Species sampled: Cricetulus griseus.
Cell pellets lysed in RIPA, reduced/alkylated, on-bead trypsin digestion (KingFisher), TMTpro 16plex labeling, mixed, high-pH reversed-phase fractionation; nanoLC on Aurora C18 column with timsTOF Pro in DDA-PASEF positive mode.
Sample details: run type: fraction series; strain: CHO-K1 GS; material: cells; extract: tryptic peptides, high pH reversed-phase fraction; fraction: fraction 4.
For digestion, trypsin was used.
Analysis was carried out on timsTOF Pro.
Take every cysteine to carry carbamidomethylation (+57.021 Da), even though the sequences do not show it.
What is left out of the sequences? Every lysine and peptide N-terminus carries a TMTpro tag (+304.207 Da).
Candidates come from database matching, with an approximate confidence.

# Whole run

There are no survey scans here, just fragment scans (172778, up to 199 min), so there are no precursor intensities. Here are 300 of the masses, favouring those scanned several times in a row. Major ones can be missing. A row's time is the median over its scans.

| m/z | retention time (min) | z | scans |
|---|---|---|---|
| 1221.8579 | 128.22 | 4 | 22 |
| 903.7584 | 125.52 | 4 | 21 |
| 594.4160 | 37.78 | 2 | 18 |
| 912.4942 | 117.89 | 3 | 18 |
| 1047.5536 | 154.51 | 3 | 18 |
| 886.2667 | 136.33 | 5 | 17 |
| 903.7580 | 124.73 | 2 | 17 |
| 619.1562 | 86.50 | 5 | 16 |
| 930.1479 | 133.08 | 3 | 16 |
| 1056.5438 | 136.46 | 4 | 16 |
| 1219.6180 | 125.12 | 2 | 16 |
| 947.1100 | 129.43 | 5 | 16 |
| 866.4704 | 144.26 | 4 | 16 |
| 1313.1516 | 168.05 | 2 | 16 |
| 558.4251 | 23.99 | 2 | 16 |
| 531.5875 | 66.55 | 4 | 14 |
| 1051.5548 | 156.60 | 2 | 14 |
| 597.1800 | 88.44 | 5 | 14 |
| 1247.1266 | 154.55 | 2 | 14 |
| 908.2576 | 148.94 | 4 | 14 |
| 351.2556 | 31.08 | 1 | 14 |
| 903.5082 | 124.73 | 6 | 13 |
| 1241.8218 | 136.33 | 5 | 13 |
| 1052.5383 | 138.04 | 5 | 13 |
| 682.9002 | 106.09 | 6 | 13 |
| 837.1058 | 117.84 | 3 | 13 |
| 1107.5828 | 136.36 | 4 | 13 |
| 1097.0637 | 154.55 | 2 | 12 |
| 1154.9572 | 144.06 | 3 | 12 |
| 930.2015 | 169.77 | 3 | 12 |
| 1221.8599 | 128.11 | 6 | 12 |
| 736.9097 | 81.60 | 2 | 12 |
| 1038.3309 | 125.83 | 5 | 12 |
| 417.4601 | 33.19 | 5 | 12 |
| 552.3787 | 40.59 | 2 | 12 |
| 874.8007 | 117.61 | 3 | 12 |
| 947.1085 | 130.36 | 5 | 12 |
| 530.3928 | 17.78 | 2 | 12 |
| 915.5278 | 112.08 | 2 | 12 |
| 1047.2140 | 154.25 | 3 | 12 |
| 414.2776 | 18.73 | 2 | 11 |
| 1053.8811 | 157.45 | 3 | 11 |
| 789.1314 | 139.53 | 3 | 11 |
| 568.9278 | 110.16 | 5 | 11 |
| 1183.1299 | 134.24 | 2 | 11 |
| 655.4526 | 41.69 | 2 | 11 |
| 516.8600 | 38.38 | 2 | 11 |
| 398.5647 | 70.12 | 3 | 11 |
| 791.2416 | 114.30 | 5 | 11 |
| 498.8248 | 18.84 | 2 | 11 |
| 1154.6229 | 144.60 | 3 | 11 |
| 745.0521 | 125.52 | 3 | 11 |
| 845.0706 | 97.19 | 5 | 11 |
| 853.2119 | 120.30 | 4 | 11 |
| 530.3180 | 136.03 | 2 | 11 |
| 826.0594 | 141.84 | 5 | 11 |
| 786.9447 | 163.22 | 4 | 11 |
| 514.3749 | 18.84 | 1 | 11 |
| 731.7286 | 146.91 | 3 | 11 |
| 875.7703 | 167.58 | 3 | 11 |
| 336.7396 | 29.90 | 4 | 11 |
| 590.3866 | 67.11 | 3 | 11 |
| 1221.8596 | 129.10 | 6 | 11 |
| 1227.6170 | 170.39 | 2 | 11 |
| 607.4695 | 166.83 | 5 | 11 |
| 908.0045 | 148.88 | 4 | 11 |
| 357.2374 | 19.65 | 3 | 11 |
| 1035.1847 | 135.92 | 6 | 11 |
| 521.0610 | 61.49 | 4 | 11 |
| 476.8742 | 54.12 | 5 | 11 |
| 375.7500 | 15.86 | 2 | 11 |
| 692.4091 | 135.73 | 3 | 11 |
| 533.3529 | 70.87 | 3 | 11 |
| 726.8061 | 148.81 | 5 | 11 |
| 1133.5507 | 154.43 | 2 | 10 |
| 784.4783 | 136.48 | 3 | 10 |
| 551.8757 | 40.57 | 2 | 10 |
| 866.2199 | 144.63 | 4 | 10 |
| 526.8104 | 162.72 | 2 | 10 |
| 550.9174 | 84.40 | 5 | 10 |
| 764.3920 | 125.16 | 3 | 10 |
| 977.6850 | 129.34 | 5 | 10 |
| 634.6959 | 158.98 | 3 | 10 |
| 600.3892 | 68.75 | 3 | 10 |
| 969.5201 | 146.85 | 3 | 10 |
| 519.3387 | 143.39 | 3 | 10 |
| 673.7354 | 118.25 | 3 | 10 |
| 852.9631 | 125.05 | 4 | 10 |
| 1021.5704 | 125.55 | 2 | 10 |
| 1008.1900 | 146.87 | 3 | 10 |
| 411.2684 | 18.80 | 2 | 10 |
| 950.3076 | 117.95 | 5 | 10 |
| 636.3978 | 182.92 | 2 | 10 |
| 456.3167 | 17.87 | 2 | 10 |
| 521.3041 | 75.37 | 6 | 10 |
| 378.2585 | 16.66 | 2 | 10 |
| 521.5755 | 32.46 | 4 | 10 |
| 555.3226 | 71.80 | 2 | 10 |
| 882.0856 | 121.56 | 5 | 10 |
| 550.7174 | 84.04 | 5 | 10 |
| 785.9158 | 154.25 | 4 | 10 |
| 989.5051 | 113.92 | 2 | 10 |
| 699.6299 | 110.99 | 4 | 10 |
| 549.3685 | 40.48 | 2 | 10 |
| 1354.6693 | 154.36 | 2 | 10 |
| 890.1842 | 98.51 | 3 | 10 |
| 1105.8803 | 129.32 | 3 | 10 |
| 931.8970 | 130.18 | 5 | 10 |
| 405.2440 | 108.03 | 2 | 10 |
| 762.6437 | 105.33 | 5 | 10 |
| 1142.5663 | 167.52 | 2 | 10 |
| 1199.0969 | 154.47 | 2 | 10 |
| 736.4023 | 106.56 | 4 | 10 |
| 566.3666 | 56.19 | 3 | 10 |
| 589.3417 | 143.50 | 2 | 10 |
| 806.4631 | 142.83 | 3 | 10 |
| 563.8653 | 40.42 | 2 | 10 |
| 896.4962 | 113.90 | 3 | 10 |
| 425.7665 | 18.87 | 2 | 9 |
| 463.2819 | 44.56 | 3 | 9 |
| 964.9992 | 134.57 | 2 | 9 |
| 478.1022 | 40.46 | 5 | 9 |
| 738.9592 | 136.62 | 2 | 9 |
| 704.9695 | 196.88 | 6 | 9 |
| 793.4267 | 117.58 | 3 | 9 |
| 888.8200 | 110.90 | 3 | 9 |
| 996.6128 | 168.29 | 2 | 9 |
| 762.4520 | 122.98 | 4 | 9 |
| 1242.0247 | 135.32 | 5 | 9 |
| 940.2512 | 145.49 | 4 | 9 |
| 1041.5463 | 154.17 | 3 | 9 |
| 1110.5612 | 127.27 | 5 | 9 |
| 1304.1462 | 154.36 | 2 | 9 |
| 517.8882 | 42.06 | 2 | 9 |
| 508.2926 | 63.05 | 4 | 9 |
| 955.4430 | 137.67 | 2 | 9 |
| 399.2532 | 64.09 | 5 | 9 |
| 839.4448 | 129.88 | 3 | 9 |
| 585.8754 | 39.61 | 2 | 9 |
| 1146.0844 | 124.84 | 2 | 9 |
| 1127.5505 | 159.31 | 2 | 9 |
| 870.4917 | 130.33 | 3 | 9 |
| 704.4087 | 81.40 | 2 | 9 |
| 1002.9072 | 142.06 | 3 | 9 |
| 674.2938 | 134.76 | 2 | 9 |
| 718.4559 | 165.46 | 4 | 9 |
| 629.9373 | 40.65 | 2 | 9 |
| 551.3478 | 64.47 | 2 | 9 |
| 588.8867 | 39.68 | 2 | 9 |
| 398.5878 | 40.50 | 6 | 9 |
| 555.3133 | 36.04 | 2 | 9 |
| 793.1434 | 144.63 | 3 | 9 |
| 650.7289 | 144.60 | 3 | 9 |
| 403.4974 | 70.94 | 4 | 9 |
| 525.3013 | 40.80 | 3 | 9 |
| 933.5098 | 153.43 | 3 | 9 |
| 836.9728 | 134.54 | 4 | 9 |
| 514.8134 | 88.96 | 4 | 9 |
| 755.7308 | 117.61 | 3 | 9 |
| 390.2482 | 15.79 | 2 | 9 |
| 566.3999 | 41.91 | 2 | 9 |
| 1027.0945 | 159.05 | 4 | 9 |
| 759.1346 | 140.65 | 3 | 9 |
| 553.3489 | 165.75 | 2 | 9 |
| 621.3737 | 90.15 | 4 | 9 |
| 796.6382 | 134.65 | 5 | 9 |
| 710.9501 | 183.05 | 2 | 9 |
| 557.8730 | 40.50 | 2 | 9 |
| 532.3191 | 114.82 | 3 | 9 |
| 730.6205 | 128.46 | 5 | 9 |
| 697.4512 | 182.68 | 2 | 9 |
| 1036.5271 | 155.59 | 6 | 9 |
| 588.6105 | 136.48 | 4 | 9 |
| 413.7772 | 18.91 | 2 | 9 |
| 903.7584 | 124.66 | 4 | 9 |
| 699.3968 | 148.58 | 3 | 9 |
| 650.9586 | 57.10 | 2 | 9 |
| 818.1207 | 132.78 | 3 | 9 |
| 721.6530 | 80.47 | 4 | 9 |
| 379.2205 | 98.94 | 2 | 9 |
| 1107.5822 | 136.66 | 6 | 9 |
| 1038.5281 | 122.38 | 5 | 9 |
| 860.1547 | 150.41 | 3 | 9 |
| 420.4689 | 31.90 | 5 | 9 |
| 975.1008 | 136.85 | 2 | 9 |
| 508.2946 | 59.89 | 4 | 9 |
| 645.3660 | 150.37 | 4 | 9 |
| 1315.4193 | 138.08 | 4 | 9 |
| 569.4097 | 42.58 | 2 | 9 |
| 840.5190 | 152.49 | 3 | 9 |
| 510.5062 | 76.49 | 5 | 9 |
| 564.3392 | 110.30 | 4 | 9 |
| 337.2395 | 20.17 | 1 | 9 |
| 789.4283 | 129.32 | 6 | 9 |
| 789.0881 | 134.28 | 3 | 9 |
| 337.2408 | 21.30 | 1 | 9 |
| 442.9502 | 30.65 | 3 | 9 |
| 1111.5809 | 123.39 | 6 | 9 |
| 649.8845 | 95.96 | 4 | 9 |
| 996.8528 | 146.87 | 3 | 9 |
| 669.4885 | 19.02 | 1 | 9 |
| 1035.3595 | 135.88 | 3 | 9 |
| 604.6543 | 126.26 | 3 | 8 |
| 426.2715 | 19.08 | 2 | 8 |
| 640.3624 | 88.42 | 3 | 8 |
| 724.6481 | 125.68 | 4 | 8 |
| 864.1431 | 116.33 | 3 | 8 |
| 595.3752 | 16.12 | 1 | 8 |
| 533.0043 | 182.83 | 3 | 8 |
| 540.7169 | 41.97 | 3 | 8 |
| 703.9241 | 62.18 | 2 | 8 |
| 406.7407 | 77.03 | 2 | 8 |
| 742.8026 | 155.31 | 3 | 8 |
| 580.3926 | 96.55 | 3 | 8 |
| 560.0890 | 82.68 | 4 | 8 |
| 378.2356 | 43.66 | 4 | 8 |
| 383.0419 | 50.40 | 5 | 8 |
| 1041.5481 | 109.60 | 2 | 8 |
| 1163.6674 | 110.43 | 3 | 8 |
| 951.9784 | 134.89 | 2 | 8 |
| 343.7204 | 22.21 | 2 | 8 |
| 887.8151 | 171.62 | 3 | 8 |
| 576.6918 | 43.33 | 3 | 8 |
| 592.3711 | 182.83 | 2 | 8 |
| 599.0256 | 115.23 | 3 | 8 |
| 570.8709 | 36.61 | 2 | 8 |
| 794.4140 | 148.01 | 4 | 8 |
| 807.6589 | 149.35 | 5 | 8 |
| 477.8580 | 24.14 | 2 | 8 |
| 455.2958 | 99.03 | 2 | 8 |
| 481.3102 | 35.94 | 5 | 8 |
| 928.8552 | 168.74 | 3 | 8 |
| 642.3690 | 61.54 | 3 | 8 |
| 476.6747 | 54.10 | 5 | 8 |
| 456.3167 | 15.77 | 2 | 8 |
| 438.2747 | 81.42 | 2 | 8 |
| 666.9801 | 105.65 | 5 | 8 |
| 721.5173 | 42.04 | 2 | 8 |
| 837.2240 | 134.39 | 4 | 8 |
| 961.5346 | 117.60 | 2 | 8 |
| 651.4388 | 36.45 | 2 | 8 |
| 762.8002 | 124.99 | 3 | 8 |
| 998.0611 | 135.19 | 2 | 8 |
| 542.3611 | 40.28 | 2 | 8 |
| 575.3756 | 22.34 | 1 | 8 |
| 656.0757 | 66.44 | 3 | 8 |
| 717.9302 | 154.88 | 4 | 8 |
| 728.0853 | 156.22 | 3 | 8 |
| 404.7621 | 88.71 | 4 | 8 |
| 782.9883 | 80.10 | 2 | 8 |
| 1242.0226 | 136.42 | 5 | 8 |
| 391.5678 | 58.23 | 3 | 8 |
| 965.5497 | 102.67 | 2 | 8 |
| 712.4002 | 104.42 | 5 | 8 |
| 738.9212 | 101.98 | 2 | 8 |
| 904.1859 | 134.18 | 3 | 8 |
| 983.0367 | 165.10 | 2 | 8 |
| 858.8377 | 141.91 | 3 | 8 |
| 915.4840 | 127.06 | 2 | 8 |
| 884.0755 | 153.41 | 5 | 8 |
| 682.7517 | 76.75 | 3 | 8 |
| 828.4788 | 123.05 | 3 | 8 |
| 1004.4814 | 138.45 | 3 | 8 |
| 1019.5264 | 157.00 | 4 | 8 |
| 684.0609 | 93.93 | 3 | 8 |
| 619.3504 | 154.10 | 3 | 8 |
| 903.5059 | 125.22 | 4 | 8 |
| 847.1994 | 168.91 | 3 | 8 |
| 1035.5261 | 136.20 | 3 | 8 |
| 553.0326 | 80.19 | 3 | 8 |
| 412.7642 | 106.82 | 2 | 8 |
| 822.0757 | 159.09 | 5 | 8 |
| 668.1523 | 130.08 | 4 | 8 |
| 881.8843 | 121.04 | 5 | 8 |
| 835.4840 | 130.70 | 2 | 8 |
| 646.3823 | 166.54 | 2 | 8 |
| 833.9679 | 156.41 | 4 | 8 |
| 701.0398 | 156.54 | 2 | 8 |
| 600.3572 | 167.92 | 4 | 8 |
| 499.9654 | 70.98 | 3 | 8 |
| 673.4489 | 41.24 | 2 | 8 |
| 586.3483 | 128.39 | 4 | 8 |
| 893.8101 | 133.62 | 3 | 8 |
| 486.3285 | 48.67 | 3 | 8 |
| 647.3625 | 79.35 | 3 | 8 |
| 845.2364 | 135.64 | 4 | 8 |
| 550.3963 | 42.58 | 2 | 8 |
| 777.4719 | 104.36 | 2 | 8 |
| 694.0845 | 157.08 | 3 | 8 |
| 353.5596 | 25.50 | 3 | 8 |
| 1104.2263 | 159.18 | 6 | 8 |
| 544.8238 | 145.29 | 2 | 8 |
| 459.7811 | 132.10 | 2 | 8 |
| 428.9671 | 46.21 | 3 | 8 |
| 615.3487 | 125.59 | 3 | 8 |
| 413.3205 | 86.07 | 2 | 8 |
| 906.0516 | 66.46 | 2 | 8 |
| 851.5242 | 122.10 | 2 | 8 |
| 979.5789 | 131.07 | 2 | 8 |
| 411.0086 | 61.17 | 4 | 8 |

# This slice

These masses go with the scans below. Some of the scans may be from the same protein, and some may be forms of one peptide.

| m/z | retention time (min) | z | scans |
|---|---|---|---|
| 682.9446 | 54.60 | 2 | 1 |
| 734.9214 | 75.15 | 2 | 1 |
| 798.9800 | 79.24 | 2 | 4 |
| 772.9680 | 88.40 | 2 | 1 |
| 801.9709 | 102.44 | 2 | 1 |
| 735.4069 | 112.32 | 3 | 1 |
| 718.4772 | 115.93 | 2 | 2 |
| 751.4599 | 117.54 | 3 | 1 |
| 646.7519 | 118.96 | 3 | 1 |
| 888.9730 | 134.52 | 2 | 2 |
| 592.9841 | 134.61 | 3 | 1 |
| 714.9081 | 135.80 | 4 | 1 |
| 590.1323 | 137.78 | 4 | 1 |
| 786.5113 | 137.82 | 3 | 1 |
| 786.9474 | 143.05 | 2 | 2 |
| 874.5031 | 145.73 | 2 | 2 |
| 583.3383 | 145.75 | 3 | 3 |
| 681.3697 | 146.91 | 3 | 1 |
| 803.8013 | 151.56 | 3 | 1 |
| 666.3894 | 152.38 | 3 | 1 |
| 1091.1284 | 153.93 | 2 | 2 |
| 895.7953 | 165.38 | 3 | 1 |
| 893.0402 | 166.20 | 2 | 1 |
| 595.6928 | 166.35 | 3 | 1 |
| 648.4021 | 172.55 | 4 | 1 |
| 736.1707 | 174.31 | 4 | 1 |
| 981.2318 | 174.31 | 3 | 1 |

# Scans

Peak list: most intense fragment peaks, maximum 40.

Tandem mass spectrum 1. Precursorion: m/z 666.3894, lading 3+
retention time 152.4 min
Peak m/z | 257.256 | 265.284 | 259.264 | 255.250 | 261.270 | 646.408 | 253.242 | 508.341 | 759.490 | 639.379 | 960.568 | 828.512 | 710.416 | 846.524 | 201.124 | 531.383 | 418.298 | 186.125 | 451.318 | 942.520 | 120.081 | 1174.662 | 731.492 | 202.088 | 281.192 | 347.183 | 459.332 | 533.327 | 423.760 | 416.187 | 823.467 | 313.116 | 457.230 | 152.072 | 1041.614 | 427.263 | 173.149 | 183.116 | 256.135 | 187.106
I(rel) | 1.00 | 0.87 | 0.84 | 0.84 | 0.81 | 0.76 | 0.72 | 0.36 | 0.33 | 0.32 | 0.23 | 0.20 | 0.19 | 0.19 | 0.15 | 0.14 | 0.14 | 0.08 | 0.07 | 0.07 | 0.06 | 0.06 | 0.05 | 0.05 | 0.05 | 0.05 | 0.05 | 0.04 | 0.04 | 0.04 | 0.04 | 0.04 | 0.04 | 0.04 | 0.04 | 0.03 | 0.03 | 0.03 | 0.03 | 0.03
Rank 1: ILDISNVDLAMGK 0.99
Source protein: Mitochondrial import inner membrane translocase subunit TIM44 (H671_4g12113, A0A061I837)
Fragment matches:
b1: 418.298
y1: 451.318
y2: 508.341
b2: 531.383
y3: 639.379
b3: 646.408
y4: 710.416
a4: 731.492
b4: 759.490
b5-H2O: 828.512
b5: 846.524
b6: 960.568
b8: 1174.662

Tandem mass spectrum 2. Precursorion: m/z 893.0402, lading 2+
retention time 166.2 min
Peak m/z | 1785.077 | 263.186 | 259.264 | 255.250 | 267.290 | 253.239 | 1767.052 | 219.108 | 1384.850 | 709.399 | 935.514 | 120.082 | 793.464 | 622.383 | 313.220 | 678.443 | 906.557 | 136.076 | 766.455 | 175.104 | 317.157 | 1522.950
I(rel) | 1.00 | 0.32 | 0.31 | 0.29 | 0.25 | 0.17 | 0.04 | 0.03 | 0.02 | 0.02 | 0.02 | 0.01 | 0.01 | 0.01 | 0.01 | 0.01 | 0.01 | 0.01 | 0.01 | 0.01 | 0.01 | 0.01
Rank 1: GFLSGLLDNIK 0.90
Source protein: Mitochondrial import inner membrane translocase subunit TIM44 (H671_4g12113, A0A061I837)
Fragment matches:
immonium F: 120.082
b3: 622.383
y3: 678.443
b5: 766.455
y4: 793.464
y5: 906.557
parent: 1785.077

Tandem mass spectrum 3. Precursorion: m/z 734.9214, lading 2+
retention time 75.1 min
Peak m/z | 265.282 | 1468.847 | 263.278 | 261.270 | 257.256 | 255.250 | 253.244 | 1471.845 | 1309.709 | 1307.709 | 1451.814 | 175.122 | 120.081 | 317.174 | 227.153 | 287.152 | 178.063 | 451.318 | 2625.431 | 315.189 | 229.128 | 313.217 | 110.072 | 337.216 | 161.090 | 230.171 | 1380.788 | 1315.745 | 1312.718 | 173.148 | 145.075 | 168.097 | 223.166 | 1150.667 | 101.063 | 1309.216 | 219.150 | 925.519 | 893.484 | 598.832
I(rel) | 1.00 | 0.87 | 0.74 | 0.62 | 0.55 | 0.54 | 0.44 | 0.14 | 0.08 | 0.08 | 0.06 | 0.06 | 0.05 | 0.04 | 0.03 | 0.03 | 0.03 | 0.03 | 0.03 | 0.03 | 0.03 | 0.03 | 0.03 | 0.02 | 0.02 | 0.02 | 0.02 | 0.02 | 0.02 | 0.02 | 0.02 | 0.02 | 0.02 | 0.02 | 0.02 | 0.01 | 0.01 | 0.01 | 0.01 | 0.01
Rank 1: none found

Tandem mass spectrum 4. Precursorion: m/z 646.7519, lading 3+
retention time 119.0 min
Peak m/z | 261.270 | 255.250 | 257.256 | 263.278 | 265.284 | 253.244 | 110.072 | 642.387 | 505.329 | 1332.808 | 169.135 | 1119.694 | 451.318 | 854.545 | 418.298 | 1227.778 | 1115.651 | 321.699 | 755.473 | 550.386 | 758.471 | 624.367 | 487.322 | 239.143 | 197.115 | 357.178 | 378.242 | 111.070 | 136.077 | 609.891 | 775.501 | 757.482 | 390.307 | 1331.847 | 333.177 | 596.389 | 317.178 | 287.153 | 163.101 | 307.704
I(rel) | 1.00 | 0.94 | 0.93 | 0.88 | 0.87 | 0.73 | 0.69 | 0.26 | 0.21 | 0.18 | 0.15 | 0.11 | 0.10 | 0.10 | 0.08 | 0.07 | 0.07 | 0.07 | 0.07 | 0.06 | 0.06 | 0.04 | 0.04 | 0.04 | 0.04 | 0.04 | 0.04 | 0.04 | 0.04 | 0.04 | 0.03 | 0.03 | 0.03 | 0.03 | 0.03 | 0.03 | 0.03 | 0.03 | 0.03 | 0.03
Rank 1: ISHLVLPVQPVK 0.99
Source protein: Torsin-1A-interacting protein 1 (LOC100755074, G3H7J2)
Fragment matches:
immonium H: 110.072
b3^2+: 321.699
b4^2+: 378.242
a1: 390.307
b1: 418.298
y1: 451.318
b2-H2O: 487.322
b2: 505.329
y2: 550.386
b3-H2O: 624.367
b3: 642.387
b4: 755.473
y4-NH3: 758.471
y4: 775.501
b5: 854.545

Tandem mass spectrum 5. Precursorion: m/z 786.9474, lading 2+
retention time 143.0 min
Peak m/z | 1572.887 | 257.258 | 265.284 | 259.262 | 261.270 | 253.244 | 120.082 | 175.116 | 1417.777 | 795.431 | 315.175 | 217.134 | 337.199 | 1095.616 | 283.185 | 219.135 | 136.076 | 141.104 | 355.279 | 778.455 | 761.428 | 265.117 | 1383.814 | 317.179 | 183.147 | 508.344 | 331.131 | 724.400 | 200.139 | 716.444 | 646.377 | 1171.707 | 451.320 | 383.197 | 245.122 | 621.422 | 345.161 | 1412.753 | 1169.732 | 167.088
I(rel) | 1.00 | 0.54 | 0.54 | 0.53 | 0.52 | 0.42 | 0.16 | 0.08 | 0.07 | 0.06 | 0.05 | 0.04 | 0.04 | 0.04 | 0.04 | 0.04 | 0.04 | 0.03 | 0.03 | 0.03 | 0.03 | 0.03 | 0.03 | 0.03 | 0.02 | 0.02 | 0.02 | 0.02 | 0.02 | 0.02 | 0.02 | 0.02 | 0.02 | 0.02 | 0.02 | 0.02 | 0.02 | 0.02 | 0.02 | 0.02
Rank 1: GSGFAAPFFIVR 0.40
Source protein: Cytochrome c oxidase subunit 7C, mitochondrial (LOC107979008, A0A9J7K7V0), if the peptide is right
Fragment matches:
immonium F: 120.082
y1: 175.116
b5: 724.400
y6-NH3: 761.428
y6: 778.455
b6: 795.431
parent: 1572.887

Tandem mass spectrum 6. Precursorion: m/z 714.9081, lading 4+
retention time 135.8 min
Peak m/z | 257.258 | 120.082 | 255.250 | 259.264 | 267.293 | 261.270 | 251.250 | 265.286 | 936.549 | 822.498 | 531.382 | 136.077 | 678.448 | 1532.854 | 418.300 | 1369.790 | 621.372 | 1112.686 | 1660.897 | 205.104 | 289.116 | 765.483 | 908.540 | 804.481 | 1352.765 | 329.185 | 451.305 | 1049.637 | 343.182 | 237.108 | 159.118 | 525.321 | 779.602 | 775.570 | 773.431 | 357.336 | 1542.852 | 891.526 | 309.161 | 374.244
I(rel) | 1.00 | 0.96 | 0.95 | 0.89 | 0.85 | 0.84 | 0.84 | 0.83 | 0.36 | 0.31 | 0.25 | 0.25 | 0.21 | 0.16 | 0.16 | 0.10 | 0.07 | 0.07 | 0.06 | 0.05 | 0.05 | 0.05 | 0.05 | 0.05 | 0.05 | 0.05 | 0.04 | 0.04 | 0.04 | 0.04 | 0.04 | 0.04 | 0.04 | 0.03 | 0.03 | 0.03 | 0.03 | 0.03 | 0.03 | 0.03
Rank 1: IIFSGNLFQYQEDNKK 0.99
Source protein: Niban apoptosis regulator 2 (Niban2, A0A8C2M9G1)
Fragment matches:
immonium F: 120.082
immonium Y: 136.077
b1: 418.300
b2: 531.382
y5^2+: 621.372
b3: 678.448
b4: 765.483
b5-H2O: 804.481
b5: 822.498
b6: 936.549
b7: 1049.637
y4: 1112.686
y6-NH3: 1352.765
y6: 1369.790
y7: 1532.854
y8: 1660.897

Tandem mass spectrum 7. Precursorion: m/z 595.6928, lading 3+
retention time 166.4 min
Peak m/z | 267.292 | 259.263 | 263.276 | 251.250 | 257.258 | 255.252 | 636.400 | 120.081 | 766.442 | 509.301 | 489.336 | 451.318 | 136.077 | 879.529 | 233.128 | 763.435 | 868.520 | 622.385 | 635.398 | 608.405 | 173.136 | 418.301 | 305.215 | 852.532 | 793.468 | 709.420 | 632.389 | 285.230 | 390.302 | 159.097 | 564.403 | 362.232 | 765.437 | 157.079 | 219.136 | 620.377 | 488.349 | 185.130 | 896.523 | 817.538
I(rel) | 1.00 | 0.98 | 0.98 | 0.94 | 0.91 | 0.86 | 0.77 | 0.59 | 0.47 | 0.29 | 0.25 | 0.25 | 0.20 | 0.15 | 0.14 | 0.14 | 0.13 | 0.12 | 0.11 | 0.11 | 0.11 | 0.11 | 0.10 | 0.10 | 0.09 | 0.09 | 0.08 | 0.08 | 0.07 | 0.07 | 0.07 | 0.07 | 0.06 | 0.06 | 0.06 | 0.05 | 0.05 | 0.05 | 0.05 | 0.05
Same neutral mass as scan 2, at another charge and at about the same time. Recurring here: scan 2's b3, b5 and y4.
Rank 1: GFLSGLLDNIK 0.99
Source protein: Mitochondrial import inner membrane translocase subunit TIM44 (H671_4g12113, A0A061I837)
Fragment matches:
immonium F: 120.081
cleaved tag: 305.215
b1: 362.232
y1: 451.318
b2: 509.301
y2: 564.403
b3: 622.385
b4: 709.420
b5: 766.442
y4: 793.468
b6: 879.529

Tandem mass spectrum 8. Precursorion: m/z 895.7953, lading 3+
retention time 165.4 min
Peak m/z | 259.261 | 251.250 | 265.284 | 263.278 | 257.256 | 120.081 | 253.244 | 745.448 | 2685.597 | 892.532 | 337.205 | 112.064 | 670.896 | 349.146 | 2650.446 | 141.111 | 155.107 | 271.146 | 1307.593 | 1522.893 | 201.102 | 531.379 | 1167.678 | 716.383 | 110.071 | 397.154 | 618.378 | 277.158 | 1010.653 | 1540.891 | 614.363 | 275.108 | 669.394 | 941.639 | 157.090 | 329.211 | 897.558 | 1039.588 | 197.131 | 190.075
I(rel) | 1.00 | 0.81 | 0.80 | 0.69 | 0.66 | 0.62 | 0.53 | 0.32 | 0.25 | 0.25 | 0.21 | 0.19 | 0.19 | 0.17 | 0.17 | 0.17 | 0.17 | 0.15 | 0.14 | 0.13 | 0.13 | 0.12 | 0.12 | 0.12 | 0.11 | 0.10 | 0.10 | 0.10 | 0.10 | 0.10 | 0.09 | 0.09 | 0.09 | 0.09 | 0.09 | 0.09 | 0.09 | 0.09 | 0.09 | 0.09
Rank 1: IAQQFFQLVGGSASECDTIPGR 0.60
Source protein: Intraflagellar transport protein 56 (Ttc26, A0A9J7F4P1), if the peptide is right
Fragment matches:
immonium F: 120.081
b4: 745.448
b5: 892.532
b6: 1039.588

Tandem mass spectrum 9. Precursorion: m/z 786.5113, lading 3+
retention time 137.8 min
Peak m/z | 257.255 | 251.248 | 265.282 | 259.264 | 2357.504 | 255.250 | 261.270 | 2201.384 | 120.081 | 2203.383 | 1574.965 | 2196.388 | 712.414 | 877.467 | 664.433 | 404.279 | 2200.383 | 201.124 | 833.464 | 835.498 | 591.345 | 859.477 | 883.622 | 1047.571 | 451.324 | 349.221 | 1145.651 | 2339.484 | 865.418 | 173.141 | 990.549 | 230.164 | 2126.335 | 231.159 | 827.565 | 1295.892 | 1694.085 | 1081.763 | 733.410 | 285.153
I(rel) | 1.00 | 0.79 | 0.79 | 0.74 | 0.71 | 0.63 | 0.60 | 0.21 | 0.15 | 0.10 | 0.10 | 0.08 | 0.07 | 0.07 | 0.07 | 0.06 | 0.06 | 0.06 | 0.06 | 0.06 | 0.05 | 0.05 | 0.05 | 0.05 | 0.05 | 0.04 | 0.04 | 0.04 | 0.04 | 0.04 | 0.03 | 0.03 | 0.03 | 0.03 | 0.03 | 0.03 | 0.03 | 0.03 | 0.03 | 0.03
Rank 1: VFIGNLNTLVVKK 0.90
Source protein: Heterogeneous nuclear ribonucleoprotein C (Hnrnpc, A0A061IJX8)
Fragment matches:
immonium F: 120.081
b1: 404.279
y1: 451.324
b3: 664.433
b5: 835.498
y2: 883.622
y4: 1081.763
b8-H2O: 1145.651
y6: 1295.892
y10: 1694.085
parent: 2357.504

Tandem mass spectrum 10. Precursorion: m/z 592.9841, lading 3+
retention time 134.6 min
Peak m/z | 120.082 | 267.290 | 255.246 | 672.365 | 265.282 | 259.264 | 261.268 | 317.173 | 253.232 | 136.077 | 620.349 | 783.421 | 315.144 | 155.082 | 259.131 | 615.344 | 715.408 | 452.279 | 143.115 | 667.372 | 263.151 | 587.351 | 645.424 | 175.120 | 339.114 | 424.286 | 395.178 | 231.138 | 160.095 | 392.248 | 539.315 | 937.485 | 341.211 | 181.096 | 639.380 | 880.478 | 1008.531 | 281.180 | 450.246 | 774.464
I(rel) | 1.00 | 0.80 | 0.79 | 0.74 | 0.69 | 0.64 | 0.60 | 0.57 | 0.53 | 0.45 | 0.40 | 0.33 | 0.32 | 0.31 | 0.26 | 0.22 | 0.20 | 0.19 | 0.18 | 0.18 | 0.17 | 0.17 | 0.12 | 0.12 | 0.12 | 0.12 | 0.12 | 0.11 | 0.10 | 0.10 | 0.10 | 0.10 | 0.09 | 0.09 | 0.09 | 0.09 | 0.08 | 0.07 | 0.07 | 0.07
Rank 1: FYGPAGPYGIFAGR 0.99
Source protein: Membrane-associated progesterone receptor component 2 isoform X2 (Pgrmc2, A0A8C2MME9)
Fragment matches:
immonium F: 120.082
immonium Y: 136.077
y1: 175.120
a1: 424.286
y4: 450.246
b1: 452.279
a2: 587.351
b2: 615.344
y6: 620.349
b3: 672.365
y7: 783.421
y8: 880.478
y9: 937.485
y10: 1008.531

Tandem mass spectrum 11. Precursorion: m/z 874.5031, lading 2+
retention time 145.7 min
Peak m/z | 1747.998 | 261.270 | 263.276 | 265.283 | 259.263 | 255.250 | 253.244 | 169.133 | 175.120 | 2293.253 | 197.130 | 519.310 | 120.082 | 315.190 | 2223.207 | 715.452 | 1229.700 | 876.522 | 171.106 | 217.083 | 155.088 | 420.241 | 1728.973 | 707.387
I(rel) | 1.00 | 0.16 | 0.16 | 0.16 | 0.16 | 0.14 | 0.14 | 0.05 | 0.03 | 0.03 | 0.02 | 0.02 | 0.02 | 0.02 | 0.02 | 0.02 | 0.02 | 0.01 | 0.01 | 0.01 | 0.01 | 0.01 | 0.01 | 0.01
Rank 1: DVPVVAILGSGGGFR 0.60
Source protein: Phospholipase A2 (Pla2g4a, G3GWV5), if the peptide is right
Fragment matches:
immonium F: 120.082
y1: 175.120
b1: 420.241
b2: 519.310
y13: 1229.700
parent: 1747.998

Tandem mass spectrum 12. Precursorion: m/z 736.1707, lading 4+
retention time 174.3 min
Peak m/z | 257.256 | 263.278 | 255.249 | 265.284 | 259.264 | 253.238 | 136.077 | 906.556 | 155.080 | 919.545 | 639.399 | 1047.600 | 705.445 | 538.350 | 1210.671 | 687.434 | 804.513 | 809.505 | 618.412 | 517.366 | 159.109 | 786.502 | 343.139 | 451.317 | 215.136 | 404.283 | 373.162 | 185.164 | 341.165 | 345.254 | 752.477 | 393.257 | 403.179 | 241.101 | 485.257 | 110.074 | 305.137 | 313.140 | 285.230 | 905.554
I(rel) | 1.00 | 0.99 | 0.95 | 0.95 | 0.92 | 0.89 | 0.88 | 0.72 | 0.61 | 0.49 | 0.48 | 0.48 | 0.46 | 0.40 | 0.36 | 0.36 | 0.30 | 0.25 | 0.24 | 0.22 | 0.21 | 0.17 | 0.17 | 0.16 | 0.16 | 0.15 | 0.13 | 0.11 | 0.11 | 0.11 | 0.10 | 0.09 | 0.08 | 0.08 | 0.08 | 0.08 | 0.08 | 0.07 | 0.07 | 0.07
Rank 1: VLTSVDQYLELVGNSLPGITSK 0.99
Source protein: Niban apoptosis regulator 2 (Niban2, A0A8C2M9G1)
Fragment matches:
immonium Y: 136.077
int PG: 155.080
int TSVD: 403.179
b1: 404.283
y1: 451.317
b2: 517.366
y2: 538.350
b3: 618.412
y3: 639.399
b4-H2O: 687.434
b4: 705.445
y4: 752.477
b5-H2O: 786.502
b5: 804.513
y5: 809.505
y6: 906.556
b6: 919.545
b7: 1047.600
b8: 1210.671

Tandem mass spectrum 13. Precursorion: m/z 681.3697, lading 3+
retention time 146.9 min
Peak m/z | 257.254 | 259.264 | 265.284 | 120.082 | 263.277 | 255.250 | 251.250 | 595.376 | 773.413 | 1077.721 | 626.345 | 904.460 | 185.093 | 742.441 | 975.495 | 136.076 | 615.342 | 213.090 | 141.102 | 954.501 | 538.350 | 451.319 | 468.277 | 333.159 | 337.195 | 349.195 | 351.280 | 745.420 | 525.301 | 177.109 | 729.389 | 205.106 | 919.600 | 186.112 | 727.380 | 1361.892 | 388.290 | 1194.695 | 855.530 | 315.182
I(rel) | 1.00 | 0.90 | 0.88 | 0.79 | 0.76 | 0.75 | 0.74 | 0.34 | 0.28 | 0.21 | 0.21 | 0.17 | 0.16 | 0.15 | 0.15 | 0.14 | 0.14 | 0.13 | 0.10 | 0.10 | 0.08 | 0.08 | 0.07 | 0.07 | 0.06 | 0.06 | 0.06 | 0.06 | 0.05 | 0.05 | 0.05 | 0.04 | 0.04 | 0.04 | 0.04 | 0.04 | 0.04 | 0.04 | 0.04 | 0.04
Rank 1: YGTFMAPDLFGSK 0.99
Source protein: Phospholipase A2 (Pla2g4a, G3GWV5)
Fragment matches:
immonium F: 120.082
immonium Y: 136.076
y1: 451.319
b1: 468.277
b2: 525.301
y2: 538.350
y3: 595.376
b3: 626.345
y4: 742.441
a4: 745.420
b4: 773.413
y5: 855.530
b5: 904.460
b6: 975.495

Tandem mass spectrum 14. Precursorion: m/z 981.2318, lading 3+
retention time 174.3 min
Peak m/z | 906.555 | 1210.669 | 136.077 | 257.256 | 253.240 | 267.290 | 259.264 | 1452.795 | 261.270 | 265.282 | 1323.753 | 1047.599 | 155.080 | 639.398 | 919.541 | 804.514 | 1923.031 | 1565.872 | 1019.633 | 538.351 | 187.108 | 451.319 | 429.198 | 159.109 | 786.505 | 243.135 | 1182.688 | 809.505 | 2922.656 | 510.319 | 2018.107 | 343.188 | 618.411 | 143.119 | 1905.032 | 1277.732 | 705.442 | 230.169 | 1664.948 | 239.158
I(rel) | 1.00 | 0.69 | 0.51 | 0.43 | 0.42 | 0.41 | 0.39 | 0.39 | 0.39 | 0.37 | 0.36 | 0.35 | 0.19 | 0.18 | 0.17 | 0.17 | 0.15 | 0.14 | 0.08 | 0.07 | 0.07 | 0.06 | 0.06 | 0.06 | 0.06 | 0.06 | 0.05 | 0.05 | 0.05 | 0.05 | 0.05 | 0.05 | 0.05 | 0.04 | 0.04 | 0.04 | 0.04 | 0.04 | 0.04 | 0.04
The same neutral mass as scan 12, in a different charge state and at about the same time. Shared peaks include that scan's b6, b7, b8, y1, y2, y3, y5 and y6.
Rank 1: VLTSVDQYLELVGNSLPGITSK 0.99
Source protein: Niban apoptosis regulator 2 (Niban2, A0A8C2M9G1)
Fragment matches:
immonium Y: 136.077
int PG: 155.080
int SV: 187.108
int LE: 243.135
y1: 451.319
y7^2+: 510.319
y2: 538.351
b3: 618.411
y3: 639.398
b4: 705.442
b5-H2O: 786.505
b5: 804.514
y5: 809.505
y6: 906.555
b6: 919.541
y7: 1019.633
b7: 1047.599
b8: 1210.669
y10: 1277.732
b9: 1323.753
b10: 1452.795
b11: 1565.872
b12: 1664.948
b15-H2O: 1905.032
b15: 1923.031
b16-H2O: 2018.107

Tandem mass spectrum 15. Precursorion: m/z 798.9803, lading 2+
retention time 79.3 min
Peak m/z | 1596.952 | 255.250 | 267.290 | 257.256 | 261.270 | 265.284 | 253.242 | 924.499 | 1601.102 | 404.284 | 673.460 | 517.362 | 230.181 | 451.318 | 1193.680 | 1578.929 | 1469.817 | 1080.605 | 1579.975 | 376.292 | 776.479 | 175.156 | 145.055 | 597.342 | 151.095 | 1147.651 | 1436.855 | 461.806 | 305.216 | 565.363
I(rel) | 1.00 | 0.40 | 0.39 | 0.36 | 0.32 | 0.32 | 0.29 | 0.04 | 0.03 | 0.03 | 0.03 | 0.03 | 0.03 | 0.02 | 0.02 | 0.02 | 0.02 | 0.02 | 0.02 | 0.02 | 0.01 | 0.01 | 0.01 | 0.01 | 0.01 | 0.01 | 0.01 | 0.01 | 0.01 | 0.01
Rank 1: VLGVSGSQNK 0.90
Source protein: Phospholipase A2 (Pla2g4a, G3GWV5)
Fragment matches:
cleaved tag: 305.216
a1: 376.292
b1: 404.284
y1: 451.318
b2: 517.362
y2: 565.363
y9^2+: 597.342
b4: 673.460
y6: 924.499
y8: 1080.605
y9: 1193.680
parent: 1596.952

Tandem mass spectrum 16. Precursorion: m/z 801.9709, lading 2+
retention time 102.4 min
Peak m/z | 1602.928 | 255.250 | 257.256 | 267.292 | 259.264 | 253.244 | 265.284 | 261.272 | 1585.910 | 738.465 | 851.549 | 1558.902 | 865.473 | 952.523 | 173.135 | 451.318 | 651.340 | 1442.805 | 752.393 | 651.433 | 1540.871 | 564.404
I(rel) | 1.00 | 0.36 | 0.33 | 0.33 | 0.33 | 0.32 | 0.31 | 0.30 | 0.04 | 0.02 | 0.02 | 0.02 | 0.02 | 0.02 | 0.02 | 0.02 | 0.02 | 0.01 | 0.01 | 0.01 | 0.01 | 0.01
Rank 1: MNTTLSSLK 0.90
Source protein: Phospholipase A2 (Pla2g4a, G3GWV5)
Fragment matches:
y1: 451.318
y2: 564.404
b3: 651.340
y3: 651.433
y4: 738.465
b4: 752.393
y5: 851.549
b5: 865.473
parent: 1602.928

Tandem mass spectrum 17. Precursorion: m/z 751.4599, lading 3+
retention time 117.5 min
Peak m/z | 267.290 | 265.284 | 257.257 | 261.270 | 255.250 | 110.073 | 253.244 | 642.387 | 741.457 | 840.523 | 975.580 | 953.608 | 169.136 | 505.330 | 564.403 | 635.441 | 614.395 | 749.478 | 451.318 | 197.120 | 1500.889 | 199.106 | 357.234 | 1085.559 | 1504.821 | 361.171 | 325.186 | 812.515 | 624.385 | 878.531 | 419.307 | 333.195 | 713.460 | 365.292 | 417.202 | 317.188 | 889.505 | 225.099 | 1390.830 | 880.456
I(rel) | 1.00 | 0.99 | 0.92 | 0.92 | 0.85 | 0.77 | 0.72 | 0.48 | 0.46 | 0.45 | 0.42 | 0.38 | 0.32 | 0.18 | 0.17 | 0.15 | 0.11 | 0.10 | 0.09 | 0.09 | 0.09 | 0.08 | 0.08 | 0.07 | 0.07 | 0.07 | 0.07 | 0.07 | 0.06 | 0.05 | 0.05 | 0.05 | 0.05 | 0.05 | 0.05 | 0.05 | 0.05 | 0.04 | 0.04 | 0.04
Rank 1: ISHVVLPVQPENALK 0.99
Source protein: a variant or close relative of Torsin-1A-interacting protein 1 (LOC100755074, G3H7J2)
Fragment matches:
immonium H: 110.073
int PVQ: 325.186
y1: 451.318
b2: 505.330
y2: 564.403
a3: 614.395
b3-H2O: 624.385
y3: 635.441
b3: 642.387
a4: 713.460
b4: 741.457
y4: 749.478
b5: 840.523
y5: 878.531
b6: 953.608
y6: 975.580

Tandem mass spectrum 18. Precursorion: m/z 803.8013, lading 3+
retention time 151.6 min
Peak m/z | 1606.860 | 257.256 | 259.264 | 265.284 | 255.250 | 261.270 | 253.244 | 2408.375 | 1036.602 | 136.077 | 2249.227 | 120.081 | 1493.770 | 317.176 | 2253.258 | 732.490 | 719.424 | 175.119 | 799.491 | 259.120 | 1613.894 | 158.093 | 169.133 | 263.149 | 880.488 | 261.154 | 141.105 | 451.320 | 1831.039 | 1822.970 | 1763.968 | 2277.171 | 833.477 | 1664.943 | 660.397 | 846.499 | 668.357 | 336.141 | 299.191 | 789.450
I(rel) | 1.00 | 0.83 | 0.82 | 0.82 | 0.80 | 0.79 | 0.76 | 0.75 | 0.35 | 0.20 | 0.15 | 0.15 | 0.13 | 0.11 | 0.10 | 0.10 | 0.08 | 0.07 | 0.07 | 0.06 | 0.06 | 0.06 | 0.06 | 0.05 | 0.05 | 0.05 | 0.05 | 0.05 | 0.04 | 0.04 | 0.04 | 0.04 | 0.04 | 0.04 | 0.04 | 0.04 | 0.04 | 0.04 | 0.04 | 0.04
Rank 1: unknown

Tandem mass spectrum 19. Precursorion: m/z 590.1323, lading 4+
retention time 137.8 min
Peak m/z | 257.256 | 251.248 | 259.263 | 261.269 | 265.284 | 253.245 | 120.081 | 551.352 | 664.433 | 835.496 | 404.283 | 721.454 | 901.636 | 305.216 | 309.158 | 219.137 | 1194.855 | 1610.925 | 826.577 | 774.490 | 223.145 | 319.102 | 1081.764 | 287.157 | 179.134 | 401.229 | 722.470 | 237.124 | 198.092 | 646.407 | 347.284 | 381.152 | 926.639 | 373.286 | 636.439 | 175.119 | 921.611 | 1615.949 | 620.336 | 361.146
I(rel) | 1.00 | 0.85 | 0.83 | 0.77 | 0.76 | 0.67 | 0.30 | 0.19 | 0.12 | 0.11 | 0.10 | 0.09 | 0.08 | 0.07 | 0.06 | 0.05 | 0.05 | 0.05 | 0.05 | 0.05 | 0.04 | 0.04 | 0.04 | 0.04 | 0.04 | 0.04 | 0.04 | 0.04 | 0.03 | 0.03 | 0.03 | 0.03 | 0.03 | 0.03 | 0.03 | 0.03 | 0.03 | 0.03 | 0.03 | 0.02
The same neutral mass as scan 9, in a different charge state and at about the same time. Shared peaks include scan 9's b1, b3, b5 and y4.
Rank 1: VFIGNLNTLVVKK 0.90
Source protein: Heterogeneous nuclear ribonucleoprotein C (Hnrnpc, A0A061IJX8)
Fragment matches:
immonium F: 120.081
cleaved tag: 305.216
b1: 404.283
b2: 551.352
a3: 636.439
b3: 664.433
b4: 721.454
b5: 835.496
y4: 1081.764
y5: 1194.855

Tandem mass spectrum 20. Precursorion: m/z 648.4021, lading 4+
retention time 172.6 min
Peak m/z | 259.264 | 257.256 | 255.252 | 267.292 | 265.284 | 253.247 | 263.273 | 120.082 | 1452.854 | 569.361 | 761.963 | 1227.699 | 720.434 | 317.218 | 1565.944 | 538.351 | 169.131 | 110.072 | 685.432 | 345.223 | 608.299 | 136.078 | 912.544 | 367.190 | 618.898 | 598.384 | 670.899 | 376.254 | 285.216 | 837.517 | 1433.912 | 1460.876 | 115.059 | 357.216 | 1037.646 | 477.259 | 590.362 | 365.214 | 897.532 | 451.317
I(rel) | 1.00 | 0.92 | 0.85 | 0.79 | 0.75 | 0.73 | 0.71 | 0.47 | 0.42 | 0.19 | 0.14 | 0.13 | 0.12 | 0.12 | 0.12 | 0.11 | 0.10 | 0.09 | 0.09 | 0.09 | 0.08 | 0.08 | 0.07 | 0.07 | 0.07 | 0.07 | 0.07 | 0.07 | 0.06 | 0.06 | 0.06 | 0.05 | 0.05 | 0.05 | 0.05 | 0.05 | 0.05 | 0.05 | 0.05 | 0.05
Rank 1: ALTDKVTDLLGGLFSK 0.90
Source protein: Mitochondrial import inner membrane translocase subunit TIM44 (H671_4g12113, A0A061I837)
Fragment matches:
immonium F: 120.082
b1: 376.254
y1: 451.317
y2: 538.351
b5^2+: 569.361
b6^2+: 618.898
y3: 685.432
y5-H2O: 837.517
y6: 912.544
b8: 1452.854
b9: 1565.944

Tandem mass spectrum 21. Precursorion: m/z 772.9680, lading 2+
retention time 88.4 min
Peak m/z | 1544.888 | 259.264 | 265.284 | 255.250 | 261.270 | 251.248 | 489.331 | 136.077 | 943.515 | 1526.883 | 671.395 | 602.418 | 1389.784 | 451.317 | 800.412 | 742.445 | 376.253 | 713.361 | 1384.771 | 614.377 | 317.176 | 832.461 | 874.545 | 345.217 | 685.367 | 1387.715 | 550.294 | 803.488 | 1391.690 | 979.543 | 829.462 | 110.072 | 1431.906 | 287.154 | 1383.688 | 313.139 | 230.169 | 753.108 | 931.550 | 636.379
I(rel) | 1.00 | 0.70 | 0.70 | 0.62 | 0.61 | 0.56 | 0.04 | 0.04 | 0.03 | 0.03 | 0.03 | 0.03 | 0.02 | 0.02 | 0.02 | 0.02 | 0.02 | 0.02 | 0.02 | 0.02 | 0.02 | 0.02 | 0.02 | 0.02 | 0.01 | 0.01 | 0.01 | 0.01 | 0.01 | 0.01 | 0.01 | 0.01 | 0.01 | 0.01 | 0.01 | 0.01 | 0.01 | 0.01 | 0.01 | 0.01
Rank 1: AIINSAGYK 0.90
Source protein: Niban apoptosis regulator 2 (Niban2, A0A8C2M9G1)
Fragment matches:
immonium Y: 136.077
b1: 376.253
y1: 451.317
b2: 489.331
b3: 602.418
y2: 614.377
y3: 671.395
y4: 742.445
b5: 803.488
y5: 829.462
b6: 874.545
b7: 931.550
y6: 943.515

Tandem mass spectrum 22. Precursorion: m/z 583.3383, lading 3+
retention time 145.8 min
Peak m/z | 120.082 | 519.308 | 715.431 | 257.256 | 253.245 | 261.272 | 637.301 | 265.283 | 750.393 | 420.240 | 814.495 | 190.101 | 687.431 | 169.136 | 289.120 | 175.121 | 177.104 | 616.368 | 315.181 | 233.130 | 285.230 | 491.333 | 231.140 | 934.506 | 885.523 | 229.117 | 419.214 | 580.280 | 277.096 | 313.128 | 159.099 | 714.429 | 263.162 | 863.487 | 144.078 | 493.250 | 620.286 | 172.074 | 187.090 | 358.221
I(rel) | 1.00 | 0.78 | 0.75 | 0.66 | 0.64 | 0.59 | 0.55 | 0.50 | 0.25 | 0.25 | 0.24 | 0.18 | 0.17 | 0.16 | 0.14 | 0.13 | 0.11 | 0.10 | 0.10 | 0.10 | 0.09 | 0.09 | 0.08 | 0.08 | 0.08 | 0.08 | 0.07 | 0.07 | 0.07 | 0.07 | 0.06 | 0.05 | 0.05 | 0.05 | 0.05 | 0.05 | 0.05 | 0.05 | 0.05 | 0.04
Rank 1: DVPVVAILGSGGGFR 0.99
Source protein: Phospholipase A2 (Pla2g4a, G3GWV5)
Fragment matches:
immonium F: 120.082
y1: 175.121
b1: 420.240
y5: 493.250
b2: 519.308
y6: 580.280
b3: 616.368
y7-NH3: 620.286
y7: 637.301
a4: 687.431
b4: 715.431
y8: 750.393
b5: 814.495
y9: 863.487
b6: 885.523
y10: 934.506

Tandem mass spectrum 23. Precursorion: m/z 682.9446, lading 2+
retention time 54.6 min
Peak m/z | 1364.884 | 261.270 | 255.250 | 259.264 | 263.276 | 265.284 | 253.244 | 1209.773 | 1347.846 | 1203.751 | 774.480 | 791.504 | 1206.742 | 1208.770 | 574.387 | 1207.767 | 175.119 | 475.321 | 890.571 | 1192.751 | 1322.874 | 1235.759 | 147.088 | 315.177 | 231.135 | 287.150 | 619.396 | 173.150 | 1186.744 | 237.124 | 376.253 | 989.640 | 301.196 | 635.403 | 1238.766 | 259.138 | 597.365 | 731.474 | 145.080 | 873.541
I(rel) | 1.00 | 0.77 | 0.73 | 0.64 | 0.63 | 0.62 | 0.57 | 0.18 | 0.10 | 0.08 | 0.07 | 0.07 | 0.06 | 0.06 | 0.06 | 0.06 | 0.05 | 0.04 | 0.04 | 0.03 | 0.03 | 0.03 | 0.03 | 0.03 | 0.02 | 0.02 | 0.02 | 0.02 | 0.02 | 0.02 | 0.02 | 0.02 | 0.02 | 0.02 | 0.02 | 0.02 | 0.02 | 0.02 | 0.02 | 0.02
Rank 1: AVVPSKR 0.90
Source protein: Heterogeneous nuclear ribonucleoprotein C (Hnrnpc, A0A061IJX8)
Fragment matches:
y1: 175.119
b1: 376.253
b2: 475.321
b3: 574.387
y4-NH3: 774.480
y4: 791.504
y5-NH3: 873.541
y5: 890.571
y6: 989.640
parent: 1364.884

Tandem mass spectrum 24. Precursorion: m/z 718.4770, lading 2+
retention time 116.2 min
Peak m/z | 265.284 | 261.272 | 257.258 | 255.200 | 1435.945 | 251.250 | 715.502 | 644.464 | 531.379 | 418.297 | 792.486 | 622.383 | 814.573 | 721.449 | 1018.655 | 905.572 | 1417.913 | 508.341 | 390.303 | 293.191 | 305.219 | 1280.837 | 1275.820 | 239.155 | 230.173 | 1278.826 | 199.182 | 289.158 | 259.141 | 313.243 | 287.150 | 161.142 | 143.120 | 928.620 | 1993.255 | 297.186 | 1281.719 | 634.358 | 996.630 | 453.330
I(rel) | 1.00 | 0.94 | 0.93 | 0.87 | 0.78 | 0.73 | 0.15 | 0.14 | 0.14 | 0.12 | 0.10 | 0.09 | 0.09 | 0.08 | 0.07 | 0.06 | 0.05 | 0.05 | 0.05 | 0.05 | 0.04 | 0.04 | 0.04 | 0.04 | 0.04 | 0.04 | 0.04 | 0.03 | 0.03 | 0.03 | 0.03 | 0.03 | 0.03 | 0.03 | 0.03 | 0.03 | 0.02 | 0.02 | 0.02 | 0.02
Rank 1: ILLAVNGK 0.95
Source protein: Membrane-associated progesterone receptor component 2 isoform X2 (Pgrmc2, A0A8C2MME9)
Fragment matches:
a1: 390.303
b1: 418.297
y2: 508.341
b2: 531.379
y3: 622.383
b3: 644.464
b4: 715.502
y4: 721.449
y5: 792.486
b5: 814.573
y6: 905.572
b6: 928.620
y7: 1018.655
parent: 1435.945

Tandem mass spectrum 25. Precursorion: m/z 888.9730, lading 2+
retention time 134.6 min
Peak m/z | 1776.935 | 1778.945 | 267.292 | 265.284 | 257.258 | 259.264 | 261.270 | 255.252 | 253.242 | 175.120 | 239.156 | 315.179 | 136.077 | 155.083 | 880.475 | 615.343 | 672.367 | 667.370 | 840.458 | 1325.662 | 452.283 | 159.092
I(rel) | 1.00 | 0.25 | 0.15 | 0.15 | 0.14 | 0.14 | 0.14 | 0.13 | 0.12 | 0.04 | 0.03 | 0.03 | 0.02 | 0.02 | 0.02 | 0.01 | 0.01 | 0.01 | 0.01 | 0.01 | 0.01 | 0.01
The same neutral mass as scan 10, in a different charge state and at about the same time. Recurring here: scan 10's b1, b2, b3, y1 and y8.
Rank 1: FYGPAGPYGIFAGR 0.90
Source protein: Membrane-associated progesterone receptor component 2 isoform X2 (Pgrmc2, A0A8C2MME9)
Fragment matches:
immonium Y: 136.077
y1: 175.120
b1: 452.283
b2: 615.343
b3: 672.367
b5: 840.458
y8: 880.475
y13: 1325.662
parent: 1776.935

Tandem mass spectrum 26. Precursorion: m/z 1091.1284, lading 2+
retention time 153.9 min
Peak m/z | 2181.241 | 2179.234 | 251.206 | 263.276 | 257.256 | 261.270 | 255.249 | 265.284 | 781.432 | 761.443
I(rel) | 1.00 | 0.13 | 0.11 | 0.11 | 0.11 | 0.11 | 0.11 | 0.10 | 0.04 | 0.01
Rank 1: FESLPAGSTLIFYK 0.60
Source protein: Torsin-1A-interacting protein 1 (LOC100755074, G3H7J2), if the peptide is right
Fragment matches:
y3: 761.443
b4: 781.432
parent: 2181.241

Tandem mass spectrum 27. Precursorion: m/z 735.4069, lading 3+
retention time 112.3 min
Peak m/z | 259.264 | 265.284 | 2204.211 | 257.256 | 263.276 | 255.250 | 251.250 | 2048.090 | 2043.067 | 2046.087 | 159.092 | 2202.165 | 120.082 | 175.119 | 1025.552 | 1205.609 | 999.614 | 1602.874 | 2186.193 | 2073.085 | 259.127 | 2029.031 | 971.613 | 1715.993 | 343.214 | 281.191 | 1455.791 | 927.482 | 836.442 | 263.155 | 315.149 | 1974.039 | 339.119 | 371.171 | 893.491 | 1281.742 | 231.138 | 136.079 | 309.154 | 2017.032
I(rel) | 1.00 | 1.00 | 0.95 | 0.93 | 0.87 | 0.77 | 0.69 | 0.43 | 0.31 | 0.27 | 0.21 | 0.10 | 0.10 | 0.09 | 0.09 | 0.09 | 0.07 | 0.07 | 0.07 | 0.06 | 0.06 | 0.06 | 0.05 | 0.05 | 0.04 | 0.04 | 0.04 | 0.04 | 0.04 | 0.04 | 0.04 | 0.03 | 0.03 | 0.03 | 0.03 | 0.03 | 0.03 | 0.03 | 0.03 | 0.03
Rank 1: DKFPGQSSFLWQR 0.90
Source protein: Torsin-1A-interacting protein 1 (LOC100755074, G3H7J2)
Fragment matches:
immonium F: 120.082
immonium W: 159.092
y1: 175.119
y6: 836.442
a3: 971.613
b3: 999.614
y10: 1205.609
b6: 1281.742
b8: 1455.791
b9: 1602.874
parent: 2204.211

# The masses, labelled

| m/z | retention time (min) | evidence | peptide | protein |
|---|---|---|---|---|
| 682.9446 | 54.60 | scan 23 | AVVPSKR | Hnrnpc |
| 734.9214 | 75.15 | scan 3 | unknown | - |
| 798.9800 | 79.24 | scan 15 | VLGVSGSQNK | Pla2g4a |
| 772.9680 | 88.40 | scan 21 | AIINSAGYK | Niban2 |
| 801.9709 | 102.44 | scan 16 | MNTTLSSLK | Pla2g4a |
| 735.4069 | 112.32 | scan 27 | DKFPGQSSFLWQR | Torsin-1A-interacting protein 1 (G3H7J2) |
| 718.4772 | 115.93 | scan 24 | ILLAVNGK | Pgrmc2 |
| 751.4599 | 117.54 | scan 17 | ISHVVLPVQPENALK | a variant or close relative of Torsin-1A-interacting protein 1 (G3H7J2) |
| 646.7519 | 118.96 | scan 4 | ISHLVLPVQPVK | Torsin-1A-interacting protein 1 (G3H7J2) |
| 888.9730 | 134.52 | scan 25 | FYGPAGPYGIFAGR | Pgrmc2 |
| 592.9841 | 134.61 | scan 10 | FYGPAGPYGIFAGR | Pgrmc2 |
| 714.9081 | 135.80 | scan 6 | IIFSGNLFQYQEDNKK | Niban2 |
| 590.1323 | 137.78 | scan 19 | VFIGNLNTLVVKK | Hnrnpc |
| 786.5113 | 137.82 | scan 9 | VFIGNLNTLVVKK | Hnrnpc |
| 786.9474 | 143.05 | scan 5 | GSGFAAPFFIVR (only a guess) | Cytochrome c oxidase subunit 7C, mitochondrial (A0A9J7K7V0), if the peptide is right |
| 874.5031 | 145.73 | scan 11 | DVPVVAILGSGGGFR (uncertain) | Pla2g4a, if the peptide is right |
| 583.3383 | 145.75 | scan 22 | DVPVVAILGSGGGFR | Pla2g4a |
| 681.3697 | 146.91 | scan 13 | YGTFMAPDLFGSK | Pla2g4a |
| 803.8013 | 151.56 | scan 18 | unknown | - |
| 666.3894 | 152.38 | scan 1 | ILDISNVDLAMGK | Mitochondrial import inner membrane translocase subunit TIM44 (A0A061I837) |
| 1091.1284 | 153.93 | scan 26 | FESLPAGSTLIFYK (uncertain) | Torsin-1A-interacting protein 1 (G3H7J2), if the peptide is right |
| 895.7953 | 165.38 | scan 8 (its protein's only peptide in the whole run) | IAQQFFQLVGGSASECDTIPGR (uncertain) | Ttc26, if the peptide is right (rests on one peptide) |
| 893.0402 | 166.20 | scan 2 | GFLSGLLDNIK | Mitochondrial import inner membrane translocase subunit TIM44 (A0A061I837) |
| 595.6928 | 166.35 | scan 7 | GFLSGLLDNIK | Mitochondrial import inner membrane translocase subunit TIM44 (A0A061I837) |
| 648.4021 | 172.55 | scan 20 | ALTDKVTDLLGGLFSK | Mitochondrial import inner membrane translocase subunit TIM44 (A0A061I837) |
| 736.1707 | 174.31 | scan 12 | VLTSVDQYLELVGNSLPGITSK | Niban2 |
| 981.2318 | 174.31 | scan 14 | VLTSVDQYLELVGNSLPGITSK | Niban2 |

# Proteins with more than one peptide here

- Scans 1, 2, 7 and 20: 3 peptides of Mitochondrial import inner membrane translocase subunit TIM44 (H671_4g12113, A0A061I837). These scans cover residues 65-75, 296-311 and 387-399 of its 470 residues.
- Scans 4, 17 and 27: 3 peptides of Torsin-1A-interacting protein 1 (LOC100755074, G3H7J2) or of its close relatives. Scan 26 may belong here too.
- Scans 6, 12, 14 and 21: 3 peptides of Niban apoptosis regulator 2 (Niban2, A0A8C2M9G1). These scans cover residues 69-84 and 115-145 of its 748 residues.
- Scans 9, 19 and 23: 2 peptides of Heterogeneous nuclear ribonucleoprotein C (Hnrnpc, A0A061IJX8). These scans cover residues 18-30 and 152-158 of its 314 residues.
- Scans 10, 24 and 25: 2 peptides of Membrane-associated progesterone receptor component 2 isoform X2 (Pgrmc2, A0A8C2MME9). These scans cover residues 116-123 and 133-146 of its 220 residues.
- Scans 13, 15, 16 and 22: 4 peptides of Phospholipase A2 (Pla2g4a, G3GWV5). These scans cover residues 186-200, 308-316, 359-371 and 404-413 of its 749 residues. Scan 11 may belong here too.